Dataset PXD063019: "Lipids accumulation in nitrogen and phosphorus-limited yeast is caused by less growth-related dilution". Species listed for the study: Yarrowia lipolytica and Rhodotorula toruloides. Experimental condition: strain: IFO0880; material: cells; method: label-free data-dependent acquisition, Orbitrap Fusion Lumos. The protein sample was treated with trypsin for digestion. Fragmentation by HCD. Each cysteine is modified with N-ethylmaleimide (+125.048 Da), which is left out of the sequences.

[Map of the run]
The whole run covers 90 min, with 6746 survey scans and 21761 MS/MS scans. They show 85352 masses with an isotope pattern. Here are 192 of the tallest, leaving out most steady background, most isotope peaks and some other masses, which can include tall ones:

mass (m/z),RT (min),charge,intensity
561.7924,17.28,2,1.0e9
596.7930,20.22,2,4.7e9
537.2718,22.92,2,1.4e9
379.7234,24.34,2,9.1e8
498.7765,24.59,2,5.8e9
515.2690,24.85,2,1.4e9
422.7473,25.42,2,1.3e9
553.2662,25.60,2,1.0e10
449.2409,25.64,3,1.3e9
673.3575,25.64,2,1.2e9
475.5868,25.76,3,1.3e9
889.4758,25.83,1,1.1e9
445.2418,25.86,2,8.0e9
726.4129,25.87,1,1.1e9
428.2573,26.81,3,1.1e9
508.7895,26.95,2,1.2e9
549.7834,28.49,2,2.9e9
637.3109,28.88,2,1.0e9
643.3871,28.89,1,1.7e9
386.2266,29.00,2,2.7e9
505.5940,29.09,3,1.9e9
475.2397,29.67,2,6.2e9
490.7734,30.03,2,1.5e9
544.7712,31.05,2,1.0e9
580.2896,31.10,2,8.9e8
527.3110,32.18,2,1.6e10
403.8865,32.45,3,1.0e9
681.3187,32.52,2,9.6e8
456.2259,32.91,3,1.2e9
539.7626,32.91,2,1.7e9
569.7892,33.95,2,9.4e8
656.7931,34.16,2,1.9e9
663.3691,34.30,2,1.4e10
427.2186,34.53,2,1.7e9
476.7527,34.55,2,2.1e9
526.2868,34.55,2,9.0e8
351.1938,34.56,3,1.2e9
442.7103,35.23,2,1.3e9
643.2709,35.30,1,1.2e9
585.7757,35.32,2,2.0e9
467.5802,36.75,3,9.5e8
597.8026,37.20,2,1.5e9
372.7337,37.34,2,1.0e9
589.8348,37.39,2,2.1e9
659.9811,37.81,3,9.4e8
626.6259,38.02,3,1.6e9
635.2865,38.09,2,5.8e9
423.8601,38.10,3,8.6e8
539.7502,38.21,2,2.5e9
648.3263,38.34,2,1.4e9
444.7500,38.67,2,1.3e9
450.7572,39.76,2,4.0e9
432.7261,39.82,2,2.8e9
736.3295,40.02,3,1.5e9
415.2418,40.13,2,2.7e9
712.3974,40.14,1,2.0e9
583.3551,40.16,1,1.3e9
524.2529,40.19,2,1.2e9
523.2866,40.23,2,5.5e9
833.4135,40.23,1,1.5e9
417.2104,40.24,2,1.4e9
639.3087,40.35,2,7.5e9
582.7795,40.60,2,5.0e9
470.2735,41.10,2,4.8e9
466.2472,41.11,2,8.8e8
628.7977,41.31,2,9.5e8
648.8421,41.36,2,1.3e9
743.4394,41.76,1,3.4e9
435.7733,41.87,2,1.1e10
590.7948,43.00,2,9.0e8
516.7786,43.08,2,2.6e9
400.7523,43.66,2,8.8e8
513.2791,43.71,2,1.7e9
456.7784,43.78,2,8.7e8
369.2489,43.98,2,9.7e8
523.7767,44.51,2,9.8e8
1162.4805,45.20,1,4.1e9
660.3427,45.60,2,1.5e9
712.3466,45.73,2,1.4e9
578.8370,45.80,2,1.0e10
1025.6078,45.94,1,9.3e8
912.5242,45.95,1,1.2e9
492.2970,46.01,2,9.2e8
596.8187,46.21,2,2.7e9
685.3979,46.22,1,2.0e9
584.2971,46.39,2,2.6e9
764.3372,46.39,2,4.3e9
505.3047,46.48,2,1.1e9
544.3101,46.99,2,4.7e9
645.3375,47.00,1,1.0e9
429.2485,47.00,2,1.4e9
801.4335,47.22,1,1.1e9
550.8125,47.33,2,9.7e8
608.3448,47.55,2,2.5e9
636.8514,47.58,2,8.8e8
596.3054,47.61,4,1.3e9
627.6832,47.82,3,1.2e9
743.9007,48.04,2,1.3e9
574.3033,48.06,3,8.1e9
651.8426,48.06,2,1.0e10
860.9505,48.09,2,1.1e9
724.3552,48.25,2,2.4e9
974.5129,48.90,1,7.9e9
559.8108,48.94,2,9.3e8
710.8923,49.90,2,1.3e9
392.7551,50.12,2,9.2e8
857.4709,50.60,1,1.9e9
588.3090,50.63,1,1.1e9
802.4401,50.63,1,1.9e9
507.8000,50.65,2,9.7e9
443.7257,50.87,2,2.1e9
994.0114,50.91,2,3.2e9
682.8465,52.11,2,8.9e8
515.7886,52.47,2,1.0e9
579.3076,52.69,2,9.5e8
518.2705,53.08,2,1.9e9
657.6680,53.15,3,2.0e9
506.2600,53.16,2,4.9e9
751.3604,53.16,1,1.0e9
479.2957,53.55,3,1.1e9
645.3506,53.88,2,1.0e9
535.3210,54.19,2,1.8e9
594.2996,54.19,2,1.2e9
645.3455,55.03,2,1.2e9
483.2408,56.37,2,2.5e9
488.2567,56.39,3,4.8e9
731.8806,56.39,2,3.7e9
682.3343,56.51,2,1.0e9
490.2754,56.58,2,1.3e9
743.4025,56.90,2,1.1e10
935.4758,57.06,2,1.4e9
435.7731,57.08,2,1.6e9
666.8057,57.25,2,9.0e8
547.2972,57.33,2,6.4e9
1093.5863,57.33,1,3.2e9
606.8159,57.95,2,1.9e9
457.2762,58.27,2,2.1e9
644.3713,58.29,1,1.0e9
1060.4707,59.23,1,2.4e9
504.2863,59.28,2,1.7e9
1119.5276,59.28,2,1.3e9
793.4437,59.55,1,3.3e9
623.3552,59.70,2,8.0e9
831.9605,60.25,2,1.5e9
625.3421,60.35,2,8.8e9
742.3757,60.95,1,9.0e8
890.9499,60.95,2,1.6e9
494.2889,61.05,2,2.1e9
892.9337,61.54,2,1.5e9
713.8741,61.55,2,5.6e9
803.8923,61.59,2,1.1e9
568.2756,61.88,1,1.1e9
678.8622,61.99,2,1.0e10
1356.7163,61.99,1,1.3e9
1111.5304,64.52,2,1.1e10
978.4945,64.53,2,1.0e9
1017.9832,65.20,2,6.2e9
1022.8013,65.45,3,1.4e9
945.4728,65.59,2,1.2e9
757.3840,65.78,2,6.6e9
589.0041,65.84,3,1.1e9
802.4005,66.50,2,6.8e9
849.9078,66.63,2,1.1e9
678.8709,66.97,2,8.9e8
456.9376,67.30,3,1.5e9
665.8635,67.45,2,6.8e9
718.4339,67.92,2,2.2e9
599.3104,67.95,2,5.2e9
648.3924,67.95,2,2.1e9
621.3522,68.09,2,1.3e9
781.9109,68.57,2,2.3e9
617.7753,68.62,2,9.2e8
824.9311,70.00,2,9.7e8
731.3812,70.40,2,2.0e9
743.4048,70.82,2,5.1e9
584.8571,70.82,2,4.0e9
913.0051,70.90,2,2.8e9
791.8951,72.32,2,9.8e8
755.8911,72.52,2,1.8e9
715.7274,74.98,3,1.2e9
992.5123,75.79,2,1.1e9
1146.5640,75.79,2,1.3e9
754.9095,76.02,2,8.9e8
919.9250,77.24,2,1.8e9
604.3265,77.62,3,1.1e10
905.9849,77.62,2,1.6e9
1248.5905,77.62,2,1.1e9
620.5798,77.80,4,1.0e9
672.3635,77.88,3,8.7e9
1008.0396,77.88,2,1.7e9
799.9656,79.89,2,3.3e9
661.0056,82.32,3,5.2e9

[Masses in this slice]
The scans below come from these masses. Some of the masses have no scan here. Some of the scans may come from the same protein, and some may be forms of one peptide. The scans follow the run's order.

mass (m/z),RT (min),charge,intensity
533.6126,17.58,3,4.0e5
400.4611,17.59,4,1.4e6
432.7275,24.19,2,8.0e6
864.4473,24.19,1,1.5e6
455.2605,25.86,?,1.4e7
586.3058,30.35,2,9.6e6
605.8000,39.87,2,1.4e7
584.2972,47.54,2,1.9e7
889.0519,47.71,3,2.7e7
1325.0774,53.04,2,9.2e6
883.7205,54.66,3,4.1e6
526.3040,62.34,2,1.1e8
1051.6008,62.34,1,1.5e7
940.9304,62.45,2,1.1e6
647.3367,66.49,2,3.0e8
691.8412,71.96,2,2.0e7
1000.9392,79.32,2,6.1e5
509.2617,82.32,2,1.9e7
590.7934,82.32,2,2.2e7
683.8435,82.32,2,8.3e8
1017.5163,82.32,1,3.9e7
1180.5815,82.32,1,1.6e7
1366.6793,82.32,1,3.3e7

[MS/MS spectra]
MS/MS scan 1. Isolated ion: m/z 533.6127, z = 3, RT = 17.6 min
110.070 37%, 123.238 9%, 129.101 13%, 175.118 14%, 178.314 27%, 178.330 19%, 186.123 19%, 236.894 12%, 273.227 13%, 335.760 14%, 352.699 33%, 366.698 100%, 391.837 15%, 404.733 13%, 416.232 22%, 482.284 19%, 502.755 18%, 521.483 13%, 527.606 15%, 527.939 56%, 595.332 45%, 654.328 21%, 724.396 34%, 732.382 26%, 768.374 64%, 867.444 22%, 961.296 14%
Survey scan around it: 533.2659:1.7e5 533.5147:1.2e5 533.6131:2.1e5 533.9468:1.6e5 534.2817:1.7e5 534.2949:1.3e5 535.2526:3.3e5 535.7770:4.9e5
What each peak is:
  175.118 y1 +R
  482.284 y4 +GLH
  654.328 y6 +GN(deam)
  768.374 y7 +N
  867.444 y8 +V
  502.755 y9++ +H
  595.332 b6
  732.382 b7 +H
  366.698 b7++
  416.232 b8++ +V
  527.606 precursor-H2O+++
  527.939 precursor-NH3+++
  110.070 imm H
Ranking:
1) RVPNGAHVNGN(deam)GLHR - fairly confident

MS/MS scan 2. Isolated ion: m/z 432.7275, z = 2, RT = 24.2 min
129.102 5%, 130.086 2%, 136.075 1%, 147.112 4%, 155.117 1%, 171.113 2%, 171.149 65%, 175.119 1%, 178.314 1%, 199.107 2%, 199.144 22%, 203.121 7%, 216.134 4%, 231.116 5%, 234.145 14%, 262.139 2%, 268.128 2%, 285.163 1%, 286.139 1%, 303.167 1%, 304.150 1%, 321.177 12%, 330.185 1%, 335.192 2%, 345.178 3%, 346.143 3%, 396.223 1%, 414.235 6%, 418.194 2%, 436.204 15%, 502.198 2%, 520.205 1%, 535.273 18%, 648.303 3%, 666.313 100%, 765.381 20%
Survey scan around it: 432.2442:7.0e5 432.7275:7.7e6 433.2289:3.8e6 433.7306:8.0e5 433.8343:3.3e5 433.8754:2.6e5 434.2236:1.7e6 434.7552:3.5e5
What each peak is:
  147.112 y1 +K
  234.145 y2 +S
  321.177 y3 +S
  436.204 y4 +D
  535.273 y5 +V
  666.313 y6 +M
  765.381 y7 +V
  199.144 b2 +VV
  330.185 b3 +M
  129.102 y1-H2O
  130.086 y1-NH3
  216.134 y2-H2O
  303.167 y3-H2O
  304.150 y3-NH3
  418.194 y4-H2O
  648.303 y6-H2O
  171.149 a2
  203.121 internal VM-CO
  231.116 internal VM
  346.143 internal MVD
Ranking:
1) VVMVDSSK - confident

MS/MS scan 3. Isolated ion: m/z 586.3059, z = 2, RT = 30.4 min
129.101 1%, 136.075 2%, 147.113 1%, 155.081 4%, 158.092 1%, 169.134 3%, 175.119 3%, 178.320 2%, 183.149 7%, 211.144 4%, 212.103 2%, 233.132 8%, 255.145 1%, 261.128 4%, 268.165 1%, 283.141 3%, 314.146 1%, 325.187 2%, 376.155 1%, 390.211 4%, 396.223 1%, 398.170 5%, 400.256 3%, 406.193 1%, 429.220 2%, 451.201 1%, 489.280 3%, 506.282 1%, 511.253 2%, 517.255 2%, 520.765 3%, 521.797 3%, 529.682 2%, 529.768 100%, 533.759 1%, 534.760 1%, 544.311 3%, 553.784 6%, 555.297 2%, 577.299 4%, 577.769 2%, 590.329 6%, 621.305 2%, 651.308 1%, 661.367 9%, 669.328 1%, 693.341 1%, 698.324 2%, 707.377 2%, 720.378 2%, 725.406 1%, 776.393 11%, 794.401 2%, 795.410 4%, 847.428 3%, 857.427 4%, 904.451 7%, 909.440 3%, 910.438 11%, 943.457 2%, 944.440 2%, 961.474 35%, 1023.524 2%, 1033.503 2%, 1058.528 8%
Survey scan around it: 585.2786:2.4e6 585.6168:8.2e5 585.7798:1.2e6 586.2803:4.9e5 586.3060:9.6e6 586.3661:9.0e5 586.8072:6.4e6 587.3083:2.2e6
What each peak is:
  175.119 y1 +R
  390.211 y4 +GGT
  489.280 y5 +V
  590.329 y6 +T
  661.367 y7 +A
  776.393 y8 +D
  847.428 y9 +A
  904.451 y10 +G
  961.474 y11 +G
  1058.528 y12 +P
  529.768 y12++
  211.144 b2 +LP
  268.165 b3 +G
  325.187 b4 +G
  396.223 b5 +A
  511.253 b6 +D
  158.092 y1-NH3
  943.457 y11-H2O
  944.440 y11-NH3
  520.765 y12-H2O++
  183.149 a2
  577.299 precursor-H2O++
  155.081 internal PG
  212.103 internal PGG
  283.141 internal PGGA
  398.170 internal PGGAD
Ranking:
1) LPGGADATVGGTR - confident
Further peaks fit a co-eluting peptide: M(ox)LDSYGSPGVK (2+), giving y1 147.113, b2 261.128, b3 376.155, y4 400.256, y6 544.311, y7 707.377, y9 909.440

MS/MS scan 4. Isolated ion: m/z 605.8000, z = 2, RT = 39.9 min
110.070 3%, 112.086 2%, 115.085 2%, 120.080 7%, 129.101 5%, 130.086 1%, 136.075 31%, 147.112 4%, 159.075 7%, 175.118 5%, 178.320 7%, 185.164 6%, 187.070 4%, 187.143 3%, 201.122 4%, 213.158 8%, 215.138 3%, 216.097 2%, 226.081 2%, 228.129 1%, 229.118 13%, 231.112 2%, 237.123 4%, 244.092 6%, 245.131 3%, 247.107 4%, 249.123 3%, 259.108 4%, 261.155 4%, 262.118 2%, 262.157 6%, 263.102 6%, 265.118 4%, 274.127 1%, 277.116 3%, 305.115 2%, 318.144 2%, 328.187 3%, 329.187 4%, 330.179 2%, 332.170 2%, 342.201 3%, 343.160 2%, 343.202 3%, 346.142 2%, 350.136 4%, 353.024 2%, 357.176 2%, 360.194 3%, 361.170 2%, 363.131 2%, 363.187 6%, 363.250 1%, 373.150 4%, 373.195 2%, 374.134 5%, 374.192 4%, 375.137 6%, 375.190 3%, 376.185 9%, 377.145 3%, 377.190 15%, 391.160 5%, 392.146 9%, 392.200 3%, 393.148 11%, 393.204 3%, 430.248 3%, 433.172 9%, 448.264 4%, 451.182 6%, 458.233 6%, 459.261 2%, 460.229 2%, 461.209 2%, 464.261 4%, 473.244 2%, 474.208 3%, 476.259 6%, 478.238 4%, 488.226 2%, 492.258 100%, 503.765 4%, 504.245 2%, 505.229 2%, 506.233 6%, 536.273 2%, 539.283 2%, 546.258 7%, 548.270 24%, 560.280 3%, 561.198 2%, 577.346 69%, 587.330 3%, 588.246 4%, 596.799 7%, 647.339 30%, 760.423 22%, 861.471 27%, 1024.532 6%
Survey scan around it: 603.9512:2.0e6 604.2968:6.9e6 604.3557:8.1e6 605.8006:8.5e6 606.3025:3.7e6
What each peak is:
  147.112 y1 +K
  363.187 y3 +SE
  548.270 y5 +GQ
  647.339 y6 +V
  760.423 y7 +L
  861.471 y8 +T
  1024.532 y9 +Y
  187.070 b2 +DA
  350.136 b3 +Y
  451.182 b4 +T
  129.101 y1-H2O
  130.086 y1-NH3
  503.765 y9-H2O++
  539.283 y10-H2O++
  433.172 b4-H2O
  546.258 b5-H2O
  159.075 a2
  596.799 precursor-H2O++
  136.075 imm Y
Ranking:
1) DAYTLVGQSEK - confident

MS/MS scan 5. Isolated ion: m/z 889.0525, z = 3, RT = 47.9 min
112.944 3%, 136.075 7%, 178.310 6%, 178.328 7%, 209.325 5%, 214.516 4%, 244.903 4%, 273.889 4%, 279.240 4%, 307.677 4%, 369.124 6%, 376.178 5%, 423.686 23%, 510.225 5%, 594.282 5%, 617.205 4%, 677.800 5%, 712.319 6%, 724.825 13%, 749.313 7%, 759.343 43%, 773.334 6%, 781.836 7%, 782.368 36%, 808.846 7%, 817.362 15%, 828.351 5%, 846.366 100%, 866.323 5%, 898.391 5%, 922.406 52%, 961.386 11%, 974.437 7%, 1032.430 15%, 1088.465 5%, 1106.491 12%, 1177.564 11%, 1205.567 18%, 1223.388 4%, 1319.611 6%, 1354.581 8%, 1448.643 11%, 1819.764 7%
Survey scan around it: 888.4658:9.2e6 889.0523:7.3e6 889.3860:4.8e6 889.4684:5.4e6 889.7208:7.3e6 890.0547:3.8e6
What each peak is:
  376.178 y3 +NDK
  749.313 y6 +PM(ox)E
  846.366 y7 +P
  423.686 y7++
  961.386 y8 +D
  1032.430 y9 +A
  759.343 b7
  922.406 b8 +Y
  1106.491 b10 +PS
  1205.567 b11 +V
  1319.611 b12 +N
  1448.643 b13 +E
  724.825 b13++
  817.362 b15++ +NA
  782.368 y7-CH4SO
  828.351 y7-H2O
  594.282 b11-H2O++
  773.334 b14-NH3++
  808.846 b15-NH3++
  1177.564 a11
  136.075 imm Y
Ranking:
1) REGGPFDYPSVNENAADPPM(ox)ENDK - confident

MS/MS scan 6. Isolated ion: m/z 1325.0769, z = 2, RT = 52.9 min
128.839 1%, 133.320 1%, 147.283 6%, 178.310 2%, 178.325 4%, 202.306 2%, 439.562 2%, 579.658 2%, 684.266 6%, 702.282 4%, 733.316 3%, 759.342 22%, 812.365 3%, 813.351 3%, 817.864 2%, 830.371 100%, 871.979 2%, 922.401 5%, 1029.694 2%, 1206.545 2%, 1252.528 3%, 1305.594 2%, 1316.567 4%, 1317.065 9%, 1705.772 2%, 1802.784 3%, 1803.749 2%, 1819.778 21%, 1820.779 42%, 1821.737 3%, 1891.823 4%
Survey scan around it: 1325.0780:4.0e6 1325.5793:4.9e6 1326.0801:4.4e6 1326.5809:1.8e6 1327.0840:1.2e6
Relative to scan 5, the neutral mass is about 16.00 Da lighter. The peaks in common include that scan's b7 and b8. Shifted by that mass: scan 5's y6 to 733.316, y7 to 830.371.
What each peak is:
  733.316 y6
  830.371 y7 +P
  759.342 b7
  922.401 b8 +Y
  1819.778 b17
  812.365 y7-H2O
  813.351 y7-NH3
  1316.567 precursor-NH3++
  684.266 internal PPMEND
  1317.065 precursor-NH3++ isotope
  1820.779 b17 isotope
Ranking:
1) REGGPFDYPSVNENAADPPMENDK - tentative

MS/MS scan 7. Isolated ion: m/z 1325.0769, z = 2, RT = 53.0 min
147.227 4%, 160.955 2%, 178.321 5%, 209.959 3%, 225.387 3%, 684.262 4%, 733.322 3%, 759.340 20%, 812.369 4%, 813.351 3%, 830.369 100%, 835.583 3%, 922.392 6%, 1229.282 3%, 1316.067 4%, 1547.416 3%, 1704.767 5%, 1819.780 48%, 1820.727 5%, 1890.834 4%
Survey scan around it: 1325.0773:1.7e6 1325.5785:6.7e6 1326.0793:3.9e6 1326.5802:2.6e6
Against scan 5, this peptide measures about 16.00 Da lighter. The peaks in common include scan 5's b7 and b8. Shifted by that mass: that scan's y6 to 733.322, y7 to 830.369.
What each peak is:
  733.322 y6
  830.369 y7 +P
  1890.834 y17
  759.340 b7
  922.392 b8 +Y
  1704.767 b16
  1819.780 b17 +D
  812.369 y7-H2O
  813.351 y7-NH3
  1316.067 precursor-H2O++
  684.262 internal PPMEND
Ranking:
1) REGGPFDYPSVNENAADPPMENDK - tentative

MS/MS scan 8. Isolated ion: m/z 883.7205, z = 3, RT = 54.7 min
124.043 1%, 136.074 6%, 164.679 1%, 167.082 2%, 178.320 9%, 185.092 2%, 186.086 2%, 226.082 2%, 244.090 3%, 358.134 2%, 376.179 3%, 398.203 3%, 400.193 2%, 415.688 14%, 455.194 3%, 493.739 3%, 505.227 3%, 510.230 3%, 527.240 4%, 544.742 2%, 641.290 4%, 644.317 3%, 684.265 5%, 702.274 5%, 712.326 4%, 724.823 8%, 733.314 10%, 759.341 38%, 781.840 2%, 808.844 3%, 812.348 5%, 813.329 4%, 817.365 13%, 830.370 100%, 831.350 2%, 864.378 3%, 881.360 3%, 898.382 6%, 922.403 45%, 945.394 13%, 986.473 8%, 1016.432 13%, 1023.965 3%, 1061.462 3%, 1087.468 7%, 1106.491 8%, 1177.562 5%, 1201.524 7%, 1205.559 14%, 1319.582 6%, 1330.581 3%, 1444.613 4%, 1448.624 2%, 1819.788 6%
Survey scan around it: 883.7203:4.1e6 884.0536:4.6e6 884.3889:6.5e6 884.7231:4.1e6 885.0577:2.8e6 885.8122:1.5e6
Compared with scan 5, this peptide measures about 16.00 Da lighter. Shared peaks include scan 5's b8, b10, b11, b12, b13, b13++, b15++ and y3. Shifted by that mass, divided by the ion's charge: that scan's y6 to 733.314, y7 to 830.370, y7++ to 415.688, y8 to 945.394, y9 to 1016.432.
What each peak is:
  376.179 y3 +NDK
  505.227 y4 +E
  733.314 y6 +PM
  830.370 y7 +P
  415.688 y7++
  945.394 y8 +D
  1016.432 y9 +A
  1087.468 y10 +A
  1201.524 y11 +N
  1444.613 y13 +NE
  864.378 y16++ +PSV
  400.193 b4
  644.317 b6 +PF
  759.341 b7 +D
  922.403 b8 +Y
  510.230 b9++ +P
  1106.491 b10 +S
  1205.559 b11 +V
  1319.582 b12 +N
  1448.624 b13 +E
  724.823 b13++
  781.840 b14++ +N
  817.365 b15++ +A
  1819.788 b17 +AD
  812.348 y7-H2O
  813.329 y7-NH3
  544.742 b10-H2O++
  808.844 b15-NH3++
  1177.562 a11
  167.082 internal PS-H2O
  185.092 internal PS
  186.086 internal NA
  226.082 internal NE-H2O
  244.090 internal NE
  358.134 internal NEN
  398.203 internal PSVN
  455.194 internal PPME
  641.290 internal PSVNEN
  684.265 internal PPMEND
  136.074 imm Y
Ranking:
1) REGGPFDYPSVNENAADPPMENDK - confident

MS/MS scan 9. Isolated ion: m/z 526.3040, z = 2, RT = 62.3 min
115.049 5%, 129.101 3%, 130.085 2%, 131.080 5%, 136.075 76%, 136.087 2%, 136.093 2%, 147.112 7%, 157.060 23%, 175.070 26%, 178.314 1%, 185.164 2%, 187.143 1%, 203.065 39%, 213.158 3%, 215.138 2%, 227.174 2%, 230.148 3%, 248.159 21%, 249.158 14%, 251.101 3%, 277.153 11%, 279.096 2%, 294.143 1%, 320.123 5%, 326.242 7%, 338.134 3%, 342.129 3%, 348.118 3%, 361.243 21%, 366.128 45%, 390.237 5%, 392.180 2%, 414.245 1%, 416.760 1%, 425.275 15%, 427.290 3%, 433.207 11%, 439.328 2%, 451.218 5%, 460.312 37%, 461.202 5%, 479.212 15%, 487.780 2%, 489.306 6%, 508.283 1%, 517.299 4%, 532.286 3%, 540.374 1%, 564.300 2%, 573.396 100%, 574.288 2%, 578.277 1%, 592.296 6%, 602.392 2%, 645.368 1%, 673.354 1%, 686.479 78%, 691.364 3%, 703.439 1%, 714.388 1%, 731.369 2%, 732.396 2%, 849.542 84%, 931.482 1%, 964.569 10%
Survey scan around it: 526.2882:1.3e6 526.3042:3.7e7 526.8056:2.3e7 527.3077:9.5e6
What each peak is:
  147.112 y1 +K
  248.159 y2 +T
  361.243 y3 +I
  460.312 y4 +V
  573.396 y5 +I
  686.479 y6 +L
  849.542 y7 +Y
  425.275 y7++
  964.569 y8 +D
  203.065 b2 +SD
  366.128 b3 +Y
  479.212 b4 +L
  592.296 b5 +I
  691.364 b6 +V
  129.101 y1-H2O
  130.085 y1-NH3
  230.148 y2-H2O
  416.760 y7-NH3++
  348.118 b3-H2O
  461.202 b4-H2O
  574.288 b5-H2O
  673.354 b6-H2O
  175.070 a2
  338.134 a3
  451.218 a4
  564.300 a5
  517.299 precursor-H2O++
  185.164 internal IV-CO
  187.143 internal IT-CO
  213.158 internal IV
  215.138 internal IT
  227.174 internal LI
  249.158 internal YL-CO
  251.101 internal DY-CO
  277.153 internal YL
  279.096 internal DY
  326.242 internal LIV
  390.237 internal YLI
  392.180 internal DYL
  427.290 internal IVIT
  439.328 internal LIVI
  489.306 internal YLIV
  136.075 imm Y
Ranking:
1) SDYLIVITK - confident

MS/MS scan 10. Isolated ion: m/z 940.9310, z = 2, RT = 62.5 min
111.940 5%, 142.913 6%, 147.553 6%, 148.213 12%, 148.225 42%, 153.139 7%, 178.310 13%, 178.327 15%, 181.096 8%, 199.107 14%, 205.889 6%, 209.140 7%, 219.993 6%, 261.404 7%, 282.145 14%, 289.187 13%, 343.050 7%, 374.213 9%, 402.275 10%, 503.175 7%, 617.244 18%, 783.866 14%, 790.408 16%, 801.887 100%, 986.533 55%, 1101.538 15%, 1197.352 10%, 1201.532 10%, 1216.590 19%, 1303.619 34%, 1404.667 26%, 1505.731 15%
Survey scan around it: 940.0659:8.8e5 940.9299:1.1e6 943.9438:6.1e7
What each peak is:
  289.187 y3 +AAK
  402.275 y4 +L
  790.408 y7 +MQE
  986.533 y9 +PV
  1216.590 y11 +DD
  1303.619 y12 +S
  1404.667 y13 +T
  801.887 y15++ +PT
  181.096 internal PT-H2O
  199.107 internal PT
  617.244 internal PTTSDD
Ranking:
1) YN(deam)PTTSDDPVMQELAAK - fairly confident

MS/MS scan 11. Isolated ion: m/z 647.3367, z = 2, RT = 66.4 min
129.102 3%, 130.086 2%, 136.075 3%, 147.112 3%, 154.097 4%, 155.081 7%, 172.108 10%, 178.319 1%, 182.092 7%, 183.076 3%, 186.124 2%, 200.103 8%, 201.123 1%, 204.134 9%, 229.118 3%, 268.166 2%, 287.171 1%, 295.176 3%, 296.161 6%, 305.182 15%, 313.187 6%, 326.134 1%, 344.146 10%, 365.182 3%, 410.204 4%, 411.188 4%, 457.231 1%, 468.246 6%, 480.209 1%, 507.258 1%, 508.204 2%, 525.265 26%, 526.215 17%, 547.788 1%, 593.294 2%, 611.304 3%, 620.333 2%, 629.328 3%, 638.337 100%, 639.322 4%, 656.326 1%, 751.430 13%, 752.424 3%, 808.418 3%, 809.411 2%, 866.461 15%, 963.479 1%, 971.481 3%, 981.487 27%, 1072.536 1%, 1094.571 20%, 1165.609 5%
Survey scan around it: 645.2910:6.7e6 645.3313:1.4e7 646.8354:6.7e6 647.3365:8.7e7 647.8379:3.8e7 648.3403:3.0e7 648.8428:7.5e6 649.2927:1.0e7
What each peak is:
  147.112 y1 +K
  204.134 y2 +G
  305.182 y3 +T
  468.246 y4 +Y
  525.265 y5 +G
  751.430 y7 +IL
  866.461 y8 +D
  981.487 y9 +D
  1094.571 y10 +L
  547.788 y10++
  1165.609 y11 +A
  200.103 b2 +QA
  313.187 b3 +L
  656.326 b6 +DDI
  129.102 y1-H2O
  130.086 y1-NH3
  186.124 y2-H2O
  287.171 y3-H2O
  507.258 y5-H2O
  620.333 y6-H2O
  963.479 y9-H2O
  182.092 b2-H2O
  183.076 b2-NH3
  295.176 b3-H2O
  296.161 b3-NH3
  410.204 b4-H2O
  411.188 b4-NH3
  526.215 b5-NH3
  808.418 b8-H2O
  809.411 b8-NH3
  971.481 b9-H2O
  1072.536 b10-H2O
  172.108 a2
  638.337 precursor-H2O++
  201.123 internal LD-CO
  229.118 internal LD
  344.146 internal LDD
  457.231 internal LDDI
  136.075 imm Y
Ranking:
1) QALDDILGYTGK - confident

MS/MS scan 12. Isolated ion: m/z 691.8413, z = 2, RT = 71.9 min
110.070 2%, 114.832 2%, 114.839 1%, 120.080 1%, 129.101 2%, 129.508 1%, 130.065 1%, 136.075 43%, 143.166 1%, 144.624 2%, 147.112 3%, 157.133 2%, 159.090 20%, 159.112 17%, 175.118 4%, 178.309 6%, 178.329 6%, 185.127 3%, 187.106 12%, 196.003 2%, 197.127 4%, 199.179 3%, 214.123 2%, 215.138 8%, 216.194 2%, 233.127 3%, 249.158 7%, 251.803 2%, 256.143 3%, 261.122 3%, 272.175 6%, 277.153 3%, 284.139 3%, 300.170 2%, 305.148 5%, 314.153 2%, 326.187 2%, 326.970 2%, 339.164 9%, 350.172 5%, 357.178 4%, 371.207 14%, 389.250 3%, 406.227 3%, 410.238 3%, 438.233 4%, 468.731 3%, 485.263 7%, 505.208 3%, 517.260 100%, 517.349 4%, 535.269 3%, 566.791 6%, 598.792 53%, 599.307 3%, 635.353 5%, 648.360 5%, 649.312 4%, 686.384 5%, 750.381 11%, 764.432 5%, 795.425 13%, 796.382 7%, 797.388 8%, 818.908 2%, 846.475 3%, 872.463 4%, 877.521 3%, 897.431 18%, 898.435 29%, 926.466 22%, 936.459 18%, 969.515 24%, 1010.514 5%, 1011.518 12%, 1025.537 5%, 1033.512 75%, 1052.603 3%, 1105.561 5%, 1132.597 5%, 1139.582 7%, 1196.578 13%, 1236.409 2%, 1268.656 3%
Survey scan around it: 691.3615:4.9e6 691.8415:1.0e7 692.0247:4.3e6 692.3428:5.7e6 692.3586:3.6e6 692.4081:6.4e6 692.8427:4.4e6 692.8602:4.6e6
What each peak is:
  175.118 y1 +R
  389.250 y3 +LT
  635.353 y5 +M(ox)V
  750.381 y6 +D
  936.459 y7 +W
  468.731 y7++
  1033.512 y8 +P
  517.260 y8++
  1196.578 y9 +Y
  598.792 y9++
  187.106 b2 +SV
  350.172 b3 +Y
  686.384 y6-CH4SO
  872.463 y7-CH4SO
  969.515 y8-CH4SO
  485.263 y8-CH4SO++
  566.791 y9-CH4SO++
  159.112 a2
  197.127 internal LT-H2O
  215.138 internal LT
  233.127 internal YP-CO
  256.143 internal PW-CO
  261.122 internal YP
  284.139 internal PW
  136.075 imm Y
  159.090 imm W
Ranking:
1) SVYPWDM(ox)VLTR - confident

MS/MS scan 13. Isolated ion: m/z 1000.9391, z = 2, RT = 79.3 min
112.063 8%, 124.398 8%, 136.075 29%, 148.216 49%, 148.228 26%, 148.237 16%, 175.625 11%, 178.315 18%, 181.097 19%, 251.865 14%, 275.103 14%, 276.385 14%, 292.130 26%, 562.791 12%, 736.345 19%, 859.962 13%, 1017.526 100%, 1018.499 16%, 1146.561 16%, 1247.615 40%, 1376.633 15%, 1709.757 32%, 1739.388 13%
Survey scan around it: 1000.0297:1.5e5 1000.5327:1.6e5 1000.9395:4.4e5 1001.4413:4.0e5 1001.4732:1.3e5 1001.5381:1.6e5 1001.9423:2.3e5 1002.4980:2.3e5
What each peak is:
  736.345 y5
  1017.526 y8 +PLA
  1146.561 y9 +E
  1247.615 y10 +T
  1376.633 y11 +E
  1709.757 y14 +SDM
  292.130 b2 +YQ
  275.103 b2-NH3
  136.075 imm Y
Ranking:
1) YQSDMETEPLASCVFR - fairly confident

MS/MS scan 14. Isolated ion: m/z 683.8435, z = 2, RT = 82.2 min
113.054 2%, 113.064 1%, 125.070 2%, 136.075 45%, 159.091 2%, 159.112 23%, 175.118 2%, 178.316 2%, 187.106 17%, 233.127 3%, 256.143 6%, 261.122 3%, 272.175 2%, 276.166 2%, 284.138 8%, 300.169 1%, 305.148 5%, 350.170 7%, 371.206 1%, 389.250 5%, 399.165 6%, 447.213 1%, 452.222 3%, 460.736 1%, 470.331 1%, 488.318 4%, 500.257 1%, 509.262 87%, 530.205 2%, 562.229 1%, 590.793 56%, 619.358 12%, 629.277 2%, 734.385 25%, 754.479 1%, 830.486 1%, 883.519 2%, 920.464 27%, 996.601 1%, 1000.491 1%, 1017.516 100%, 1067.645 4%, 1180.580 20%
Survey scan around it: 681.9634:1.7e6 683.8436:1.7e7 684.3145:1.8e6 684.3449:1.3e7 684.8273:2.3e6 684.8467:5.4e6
Against scan 12, the neutral mass is about 16.00 Da lighter. The peaks in common include that scan's b2, b3, y1 and y3. Shifted by that mass, divided by the ion's charge: scan 12's y5 to 619.358, y6 to 734.385, y7 to 920.464, y7++ to 460.736, y8 to 1017.516.
What each peak is:
  175.118 y1 +R
  276.166 y2 +T
  389.250 y3 +L
  488.318 y4 +V
  619.358 y5 +M
  734.385 y6 +D
  920.464 y7 +W
  460.736 y7++
  1017.516 y8 +P
  509.262 y8++
  1180.580 y9 +Y
  590.793 y9++
  187.106 b2 +SV
  350.170 b3 +Y
  452.222 y7-NH3++
  1000.491 y8-NH3
  500.257 y8-H2O++
  159.112 a2
  233.127 internal YP-CO
  256.143 internal PW-CO
  261.122 internal YP
  284.138 internal PW
  399.165 internal PWD
  530.205 internal PWDM
  562.229 internal YPWD
  629.277 internal PWDMV
  136.075 imm Y
  159.091 imm W
Ranking:
1) SVYPWDMVLTR - confident

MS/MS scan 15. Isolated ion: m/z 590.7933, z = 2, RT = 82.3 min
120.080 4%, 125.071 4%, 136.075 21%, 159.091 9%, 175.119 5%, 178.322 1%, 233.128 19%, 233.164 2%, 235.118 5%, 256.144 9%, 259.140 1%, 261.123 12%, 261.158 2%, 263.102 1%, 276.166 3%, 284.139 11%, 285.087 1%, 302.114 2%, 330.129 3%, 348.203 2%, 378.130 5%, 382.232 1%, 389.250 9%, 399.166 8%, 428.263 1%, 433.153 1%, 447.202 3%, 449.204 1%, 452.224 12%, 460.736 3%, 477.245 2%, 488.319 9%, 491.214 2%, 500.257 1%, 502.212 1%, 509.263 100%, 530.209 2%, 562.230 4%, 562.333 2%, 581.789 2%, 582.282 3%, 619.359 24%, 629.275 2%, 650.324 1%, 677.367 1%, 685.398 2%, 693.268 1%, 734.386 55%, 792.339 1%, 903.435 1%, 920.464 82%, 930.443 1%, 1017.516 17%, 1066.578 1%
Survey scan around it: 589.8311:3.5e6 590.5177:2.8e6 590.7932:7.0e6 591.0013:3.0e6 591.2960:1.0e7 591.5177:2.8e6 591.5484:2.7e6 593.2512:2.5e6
Relative to scan 14, this peptide measures about 186.10 Da lighter. The two peak together, so the shorter may have broken off the longer in the ion source. Shared peaks include scan 14's y3, y4, y5, y6, y7, y7++, y8 and y8++.
What each peak is:
  175.119 y1 +R
  276.166 y2 +T
  389.250 y3 +L
  488.319 y4 +V
  619.359 y5 +M
  734.386 y6 +D
  920.464 y7 +W
  460.736 y7++
  1017.516 y8 +P
  509.263 y8++
  261.123 b2 +YP
  447.202 b3 +W
  562.230 b4 +D
  693.268 b5 +M
  792.339 b6 +V
  259.140 y2-NH3
  903.435 y7-NH3
  452.224 y7-NH3++
  500.257 y8-H2O++
  233.128 a2
  581.789 precursor-H2O++
  582.282 precursor-NH3++
  256.144 internal PW-CO
  284.139 internal PW
  302.114 internal WD
  399.166 internal PWD
  433.153 internal WDM
  530.209 internal PWDM
  629.275 internal PWDMV
  136.075 imm Y
  159.091 imm W
Ranking:
1) YPWDMVLTR - confident

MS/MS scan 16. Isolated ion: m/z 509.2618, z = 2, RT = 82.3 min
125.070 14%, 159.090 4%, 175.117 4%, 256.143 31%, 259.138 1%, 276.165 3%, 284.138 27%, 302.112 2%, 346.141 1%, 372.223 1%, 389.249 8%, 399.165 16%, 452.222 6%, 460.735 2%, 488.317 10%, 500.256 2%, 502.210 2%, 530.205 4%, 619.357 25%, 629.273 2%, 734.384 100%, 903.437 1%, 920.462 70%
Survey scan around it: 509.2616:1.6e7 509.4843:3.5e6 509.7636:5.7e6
Compared with scan 15, the neutral mass is about 163.06 Da lighter. The two peak together, so the shorter may have broken off the longer in the ion source. Shared peaks include that scan's y1, y2, y3, y4, y5, y6, y7 and y7++. Moved by the same mass: scan 15's b3 to 284.138 (b2 here), b4 to 399.165 (b3 here), b5 to 530.205 (b4 here), b6 to 629.273 (b5 here).
What each peak is:
  175.117 y1 +R
  276.165 y2 +T
  389.249 y3 +L
  488.317 y4 +V
  619.357 y5 +M
  734.384 y6 +D
  920.462 y7 +W
  460.735 y7++
  284.138 b2 +PW
  399.165 b3 +D
  530.205 b4 +M
  629.273 b5 +V
  259.138 y2-NH3
  372.223 y3-NH3
  903.437 y7-NH3
  452.222 y7-NH3++
  256.143 a2
  502.210 a4
  500.256 precursor-H2O++
  302.112 internal WD
  346.141 internal DMV
  159.090 imm W
Ranking:
1) PWDMVLTR - confident

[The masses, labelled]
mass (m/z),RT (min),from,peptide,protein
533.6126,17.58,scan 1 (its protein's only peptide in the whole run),RVPNGAHVNGN(deam)GLHR,TLC domain-domain containing protein (A0A2T0A6F5) (rests on one peptide)
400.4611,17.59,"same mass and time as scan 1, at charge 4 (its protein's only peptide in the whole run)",RVPNGAHVNGN(deam)GLHR,TLC domain-domain containing protein (A0A2T0A6F5) (rests on one peptide)
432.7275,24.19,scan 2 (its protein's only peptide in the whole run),VVMVDSSK,BY PROTMAP: gi|472587376|gb|EMS24875.1| putative methyltransferase c20orf7 mitochondrial [Rhodosporidium toruloides NP11] gi|647401305|emb|CDR47451.1| RHTO0S14e03840g1_1 [Rhodosporidium toruloides] (A0A0K3CEK5) (rests on one peptide)
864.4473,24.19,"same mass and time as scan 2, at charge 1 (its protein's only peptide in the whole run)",VVMVDSSK,BY PROTMAP: gi|472587376|gb|EMS24875.1| putative methyltransferase c20orf7 mitochondrial [Rhodosporidium toruloides NP11] gi|647401305|emb|CDR47451.1| RHTO0S14e03840g1_1 [Rhodosporidium toruloides] (A0A0K3CEK5) (rests on one peptide)
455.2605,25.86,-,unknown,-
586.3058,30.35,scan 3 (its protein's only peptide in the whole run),LPGGADATVGGTR,BY PROTMAP: gi|647401482|emb|CDR47751.1| RHTO0S15e01508g1_1 [Rhodosporidium toruloides] (A0A0K3CI98) (rests on one peptide)
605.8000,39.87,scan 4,DAYTLVGQSEK,BY PROTMAP: gi|472580420|gb|EMS18224.1| inositol/phosphatidylinositol phosphatase [Rhodosporidium toruloides NP11] gi|647403672|emb|CDR49756.1| RHTO0S32e00188g1_1 [Rhodosporidium toruloides] (A0A0K3CND0)
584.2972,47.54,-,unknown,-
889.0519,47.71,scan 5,REGGPFDYPSVNENAADPPM(ox)ENDK,Eukaryotic translation initiation factor 3 subunit D (A0A0K3CDI2)
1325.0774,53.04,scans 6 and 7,REGGPFDYPSVNENAADPPMENDK (uncertain),"Eukaryotic translation initiation factor 3 subunit D (A0A0K3CDI2), if the peptide is right"
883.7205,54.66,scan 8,REGGPFDYPSVNENAADPPMENDK,Eukaryotic translation initiation factor 3 subunit D (A0A0K3CDI2)
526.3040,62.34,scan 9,SDYLIVITK,BY PROTMAP: gi|472580420|gb|EMS18224.1| inositol/phosphatidylinositol phosphatase [Rhodosporidium toruloides NP11] gi|647403672|emb|CDR49756.1| RHTO0S32e00188g1_1 [Rhodosporidium toruloides] (A0A0K3CND0)
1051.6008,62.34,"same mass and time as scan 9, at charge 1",SDYLIVITK,BY PROTMAP: gi|472580420|gb|EMS18224.1| inositol/phosphatidylinositol phosphatase [Rhodosporidium toruloides NP11] gi|647403672|emb|CDR49756.1| RHTO0S32e00188g1_1 [Rhodosporidium toruloides] (A0A0K3CND0)
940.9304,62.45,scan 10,YN(deam)PTTSDDPVMQELAAK,Eukaryotic translation initiation factor 3 subunit D (A0A0K3CDI2)
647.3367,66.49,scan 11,QALDDILGYTGK,BY PROTMAP: gi|472580420|gb|EMS18224.1| inositol/phosphatidylinositol phosphatase [Rhodosporidium toruloides NP11] gi|647403672|emb|CDR49756.1| RHTO0S32e00188g1_1 [Rhodosporidium toruloides] (A0A0K3CND0)
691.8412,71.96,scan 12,SVYPWDM(ox)VLTR,Eukaryotic translation initiation factor 3 subunit D (A0A0K3CDI2)
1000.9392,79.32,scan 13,YQSDMETEPLASCVFR,Eukaryotic translation initiation factor 3 subunit D (A0A0K3CDI2)
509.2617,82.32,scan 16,PWDMVLTR,Eukaryotic translation initiation factor 3 subunit D (A0A0K3CDI2)
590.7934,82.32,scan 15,YPWDMVLTR,Eukaryotic translation initiation factor 3 subunit D (A0A0K3CDI2)
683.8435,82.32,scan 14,SVYPWDMVLTR,Eukaryotic translation initiation factor 3 subunit D (A0A0K3CDI2)
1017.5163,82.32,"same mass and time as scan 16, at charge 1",PWDMVLTR,Eukaryotic translation initiation factor 3 subunit D (A0A0K3CDI2)
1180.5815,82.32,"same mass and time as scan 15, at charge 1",YPWDMVLTR,Eukaryotic translation initiation factor 3 subunit D (A0A0K3CDI2)
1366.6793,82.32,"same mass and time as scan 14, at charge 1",SVYPWDMVLTR,Eukaryotic translation initiation factor 3 subunit D (A0A0K3CDI2)

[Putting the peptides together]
- Scans 4, 9 and 11: 3 peptides of BY PROTMAP: gi|472580420|gb|EMS18224.1| inositol/phosphatidylinositol phosphatase [Rhodosporidium toruloides NP11] gi|647403672|emb|CDR49756.1| RHTO0S32e00188g1_1 [Rhodosporidium toruloides] (FGENESH: predicted gene_16.26, A0A0K3CND0). These scans cover residues 14-24, 67-75 and 603-614 of its 658 residues.
- Scans 5, 8, 10, 12, 13, 14, 15 and 16: 6 peptides of Eukaryotic translation initiation factor 3 subunit D (FGENESH: predicted gene_5.16, A0A0K3CDI2). These scans cover residues 269-285, 306-316, 326-349 and 391-406 of its 605 residues. Scans 6 and 7 may belong here too.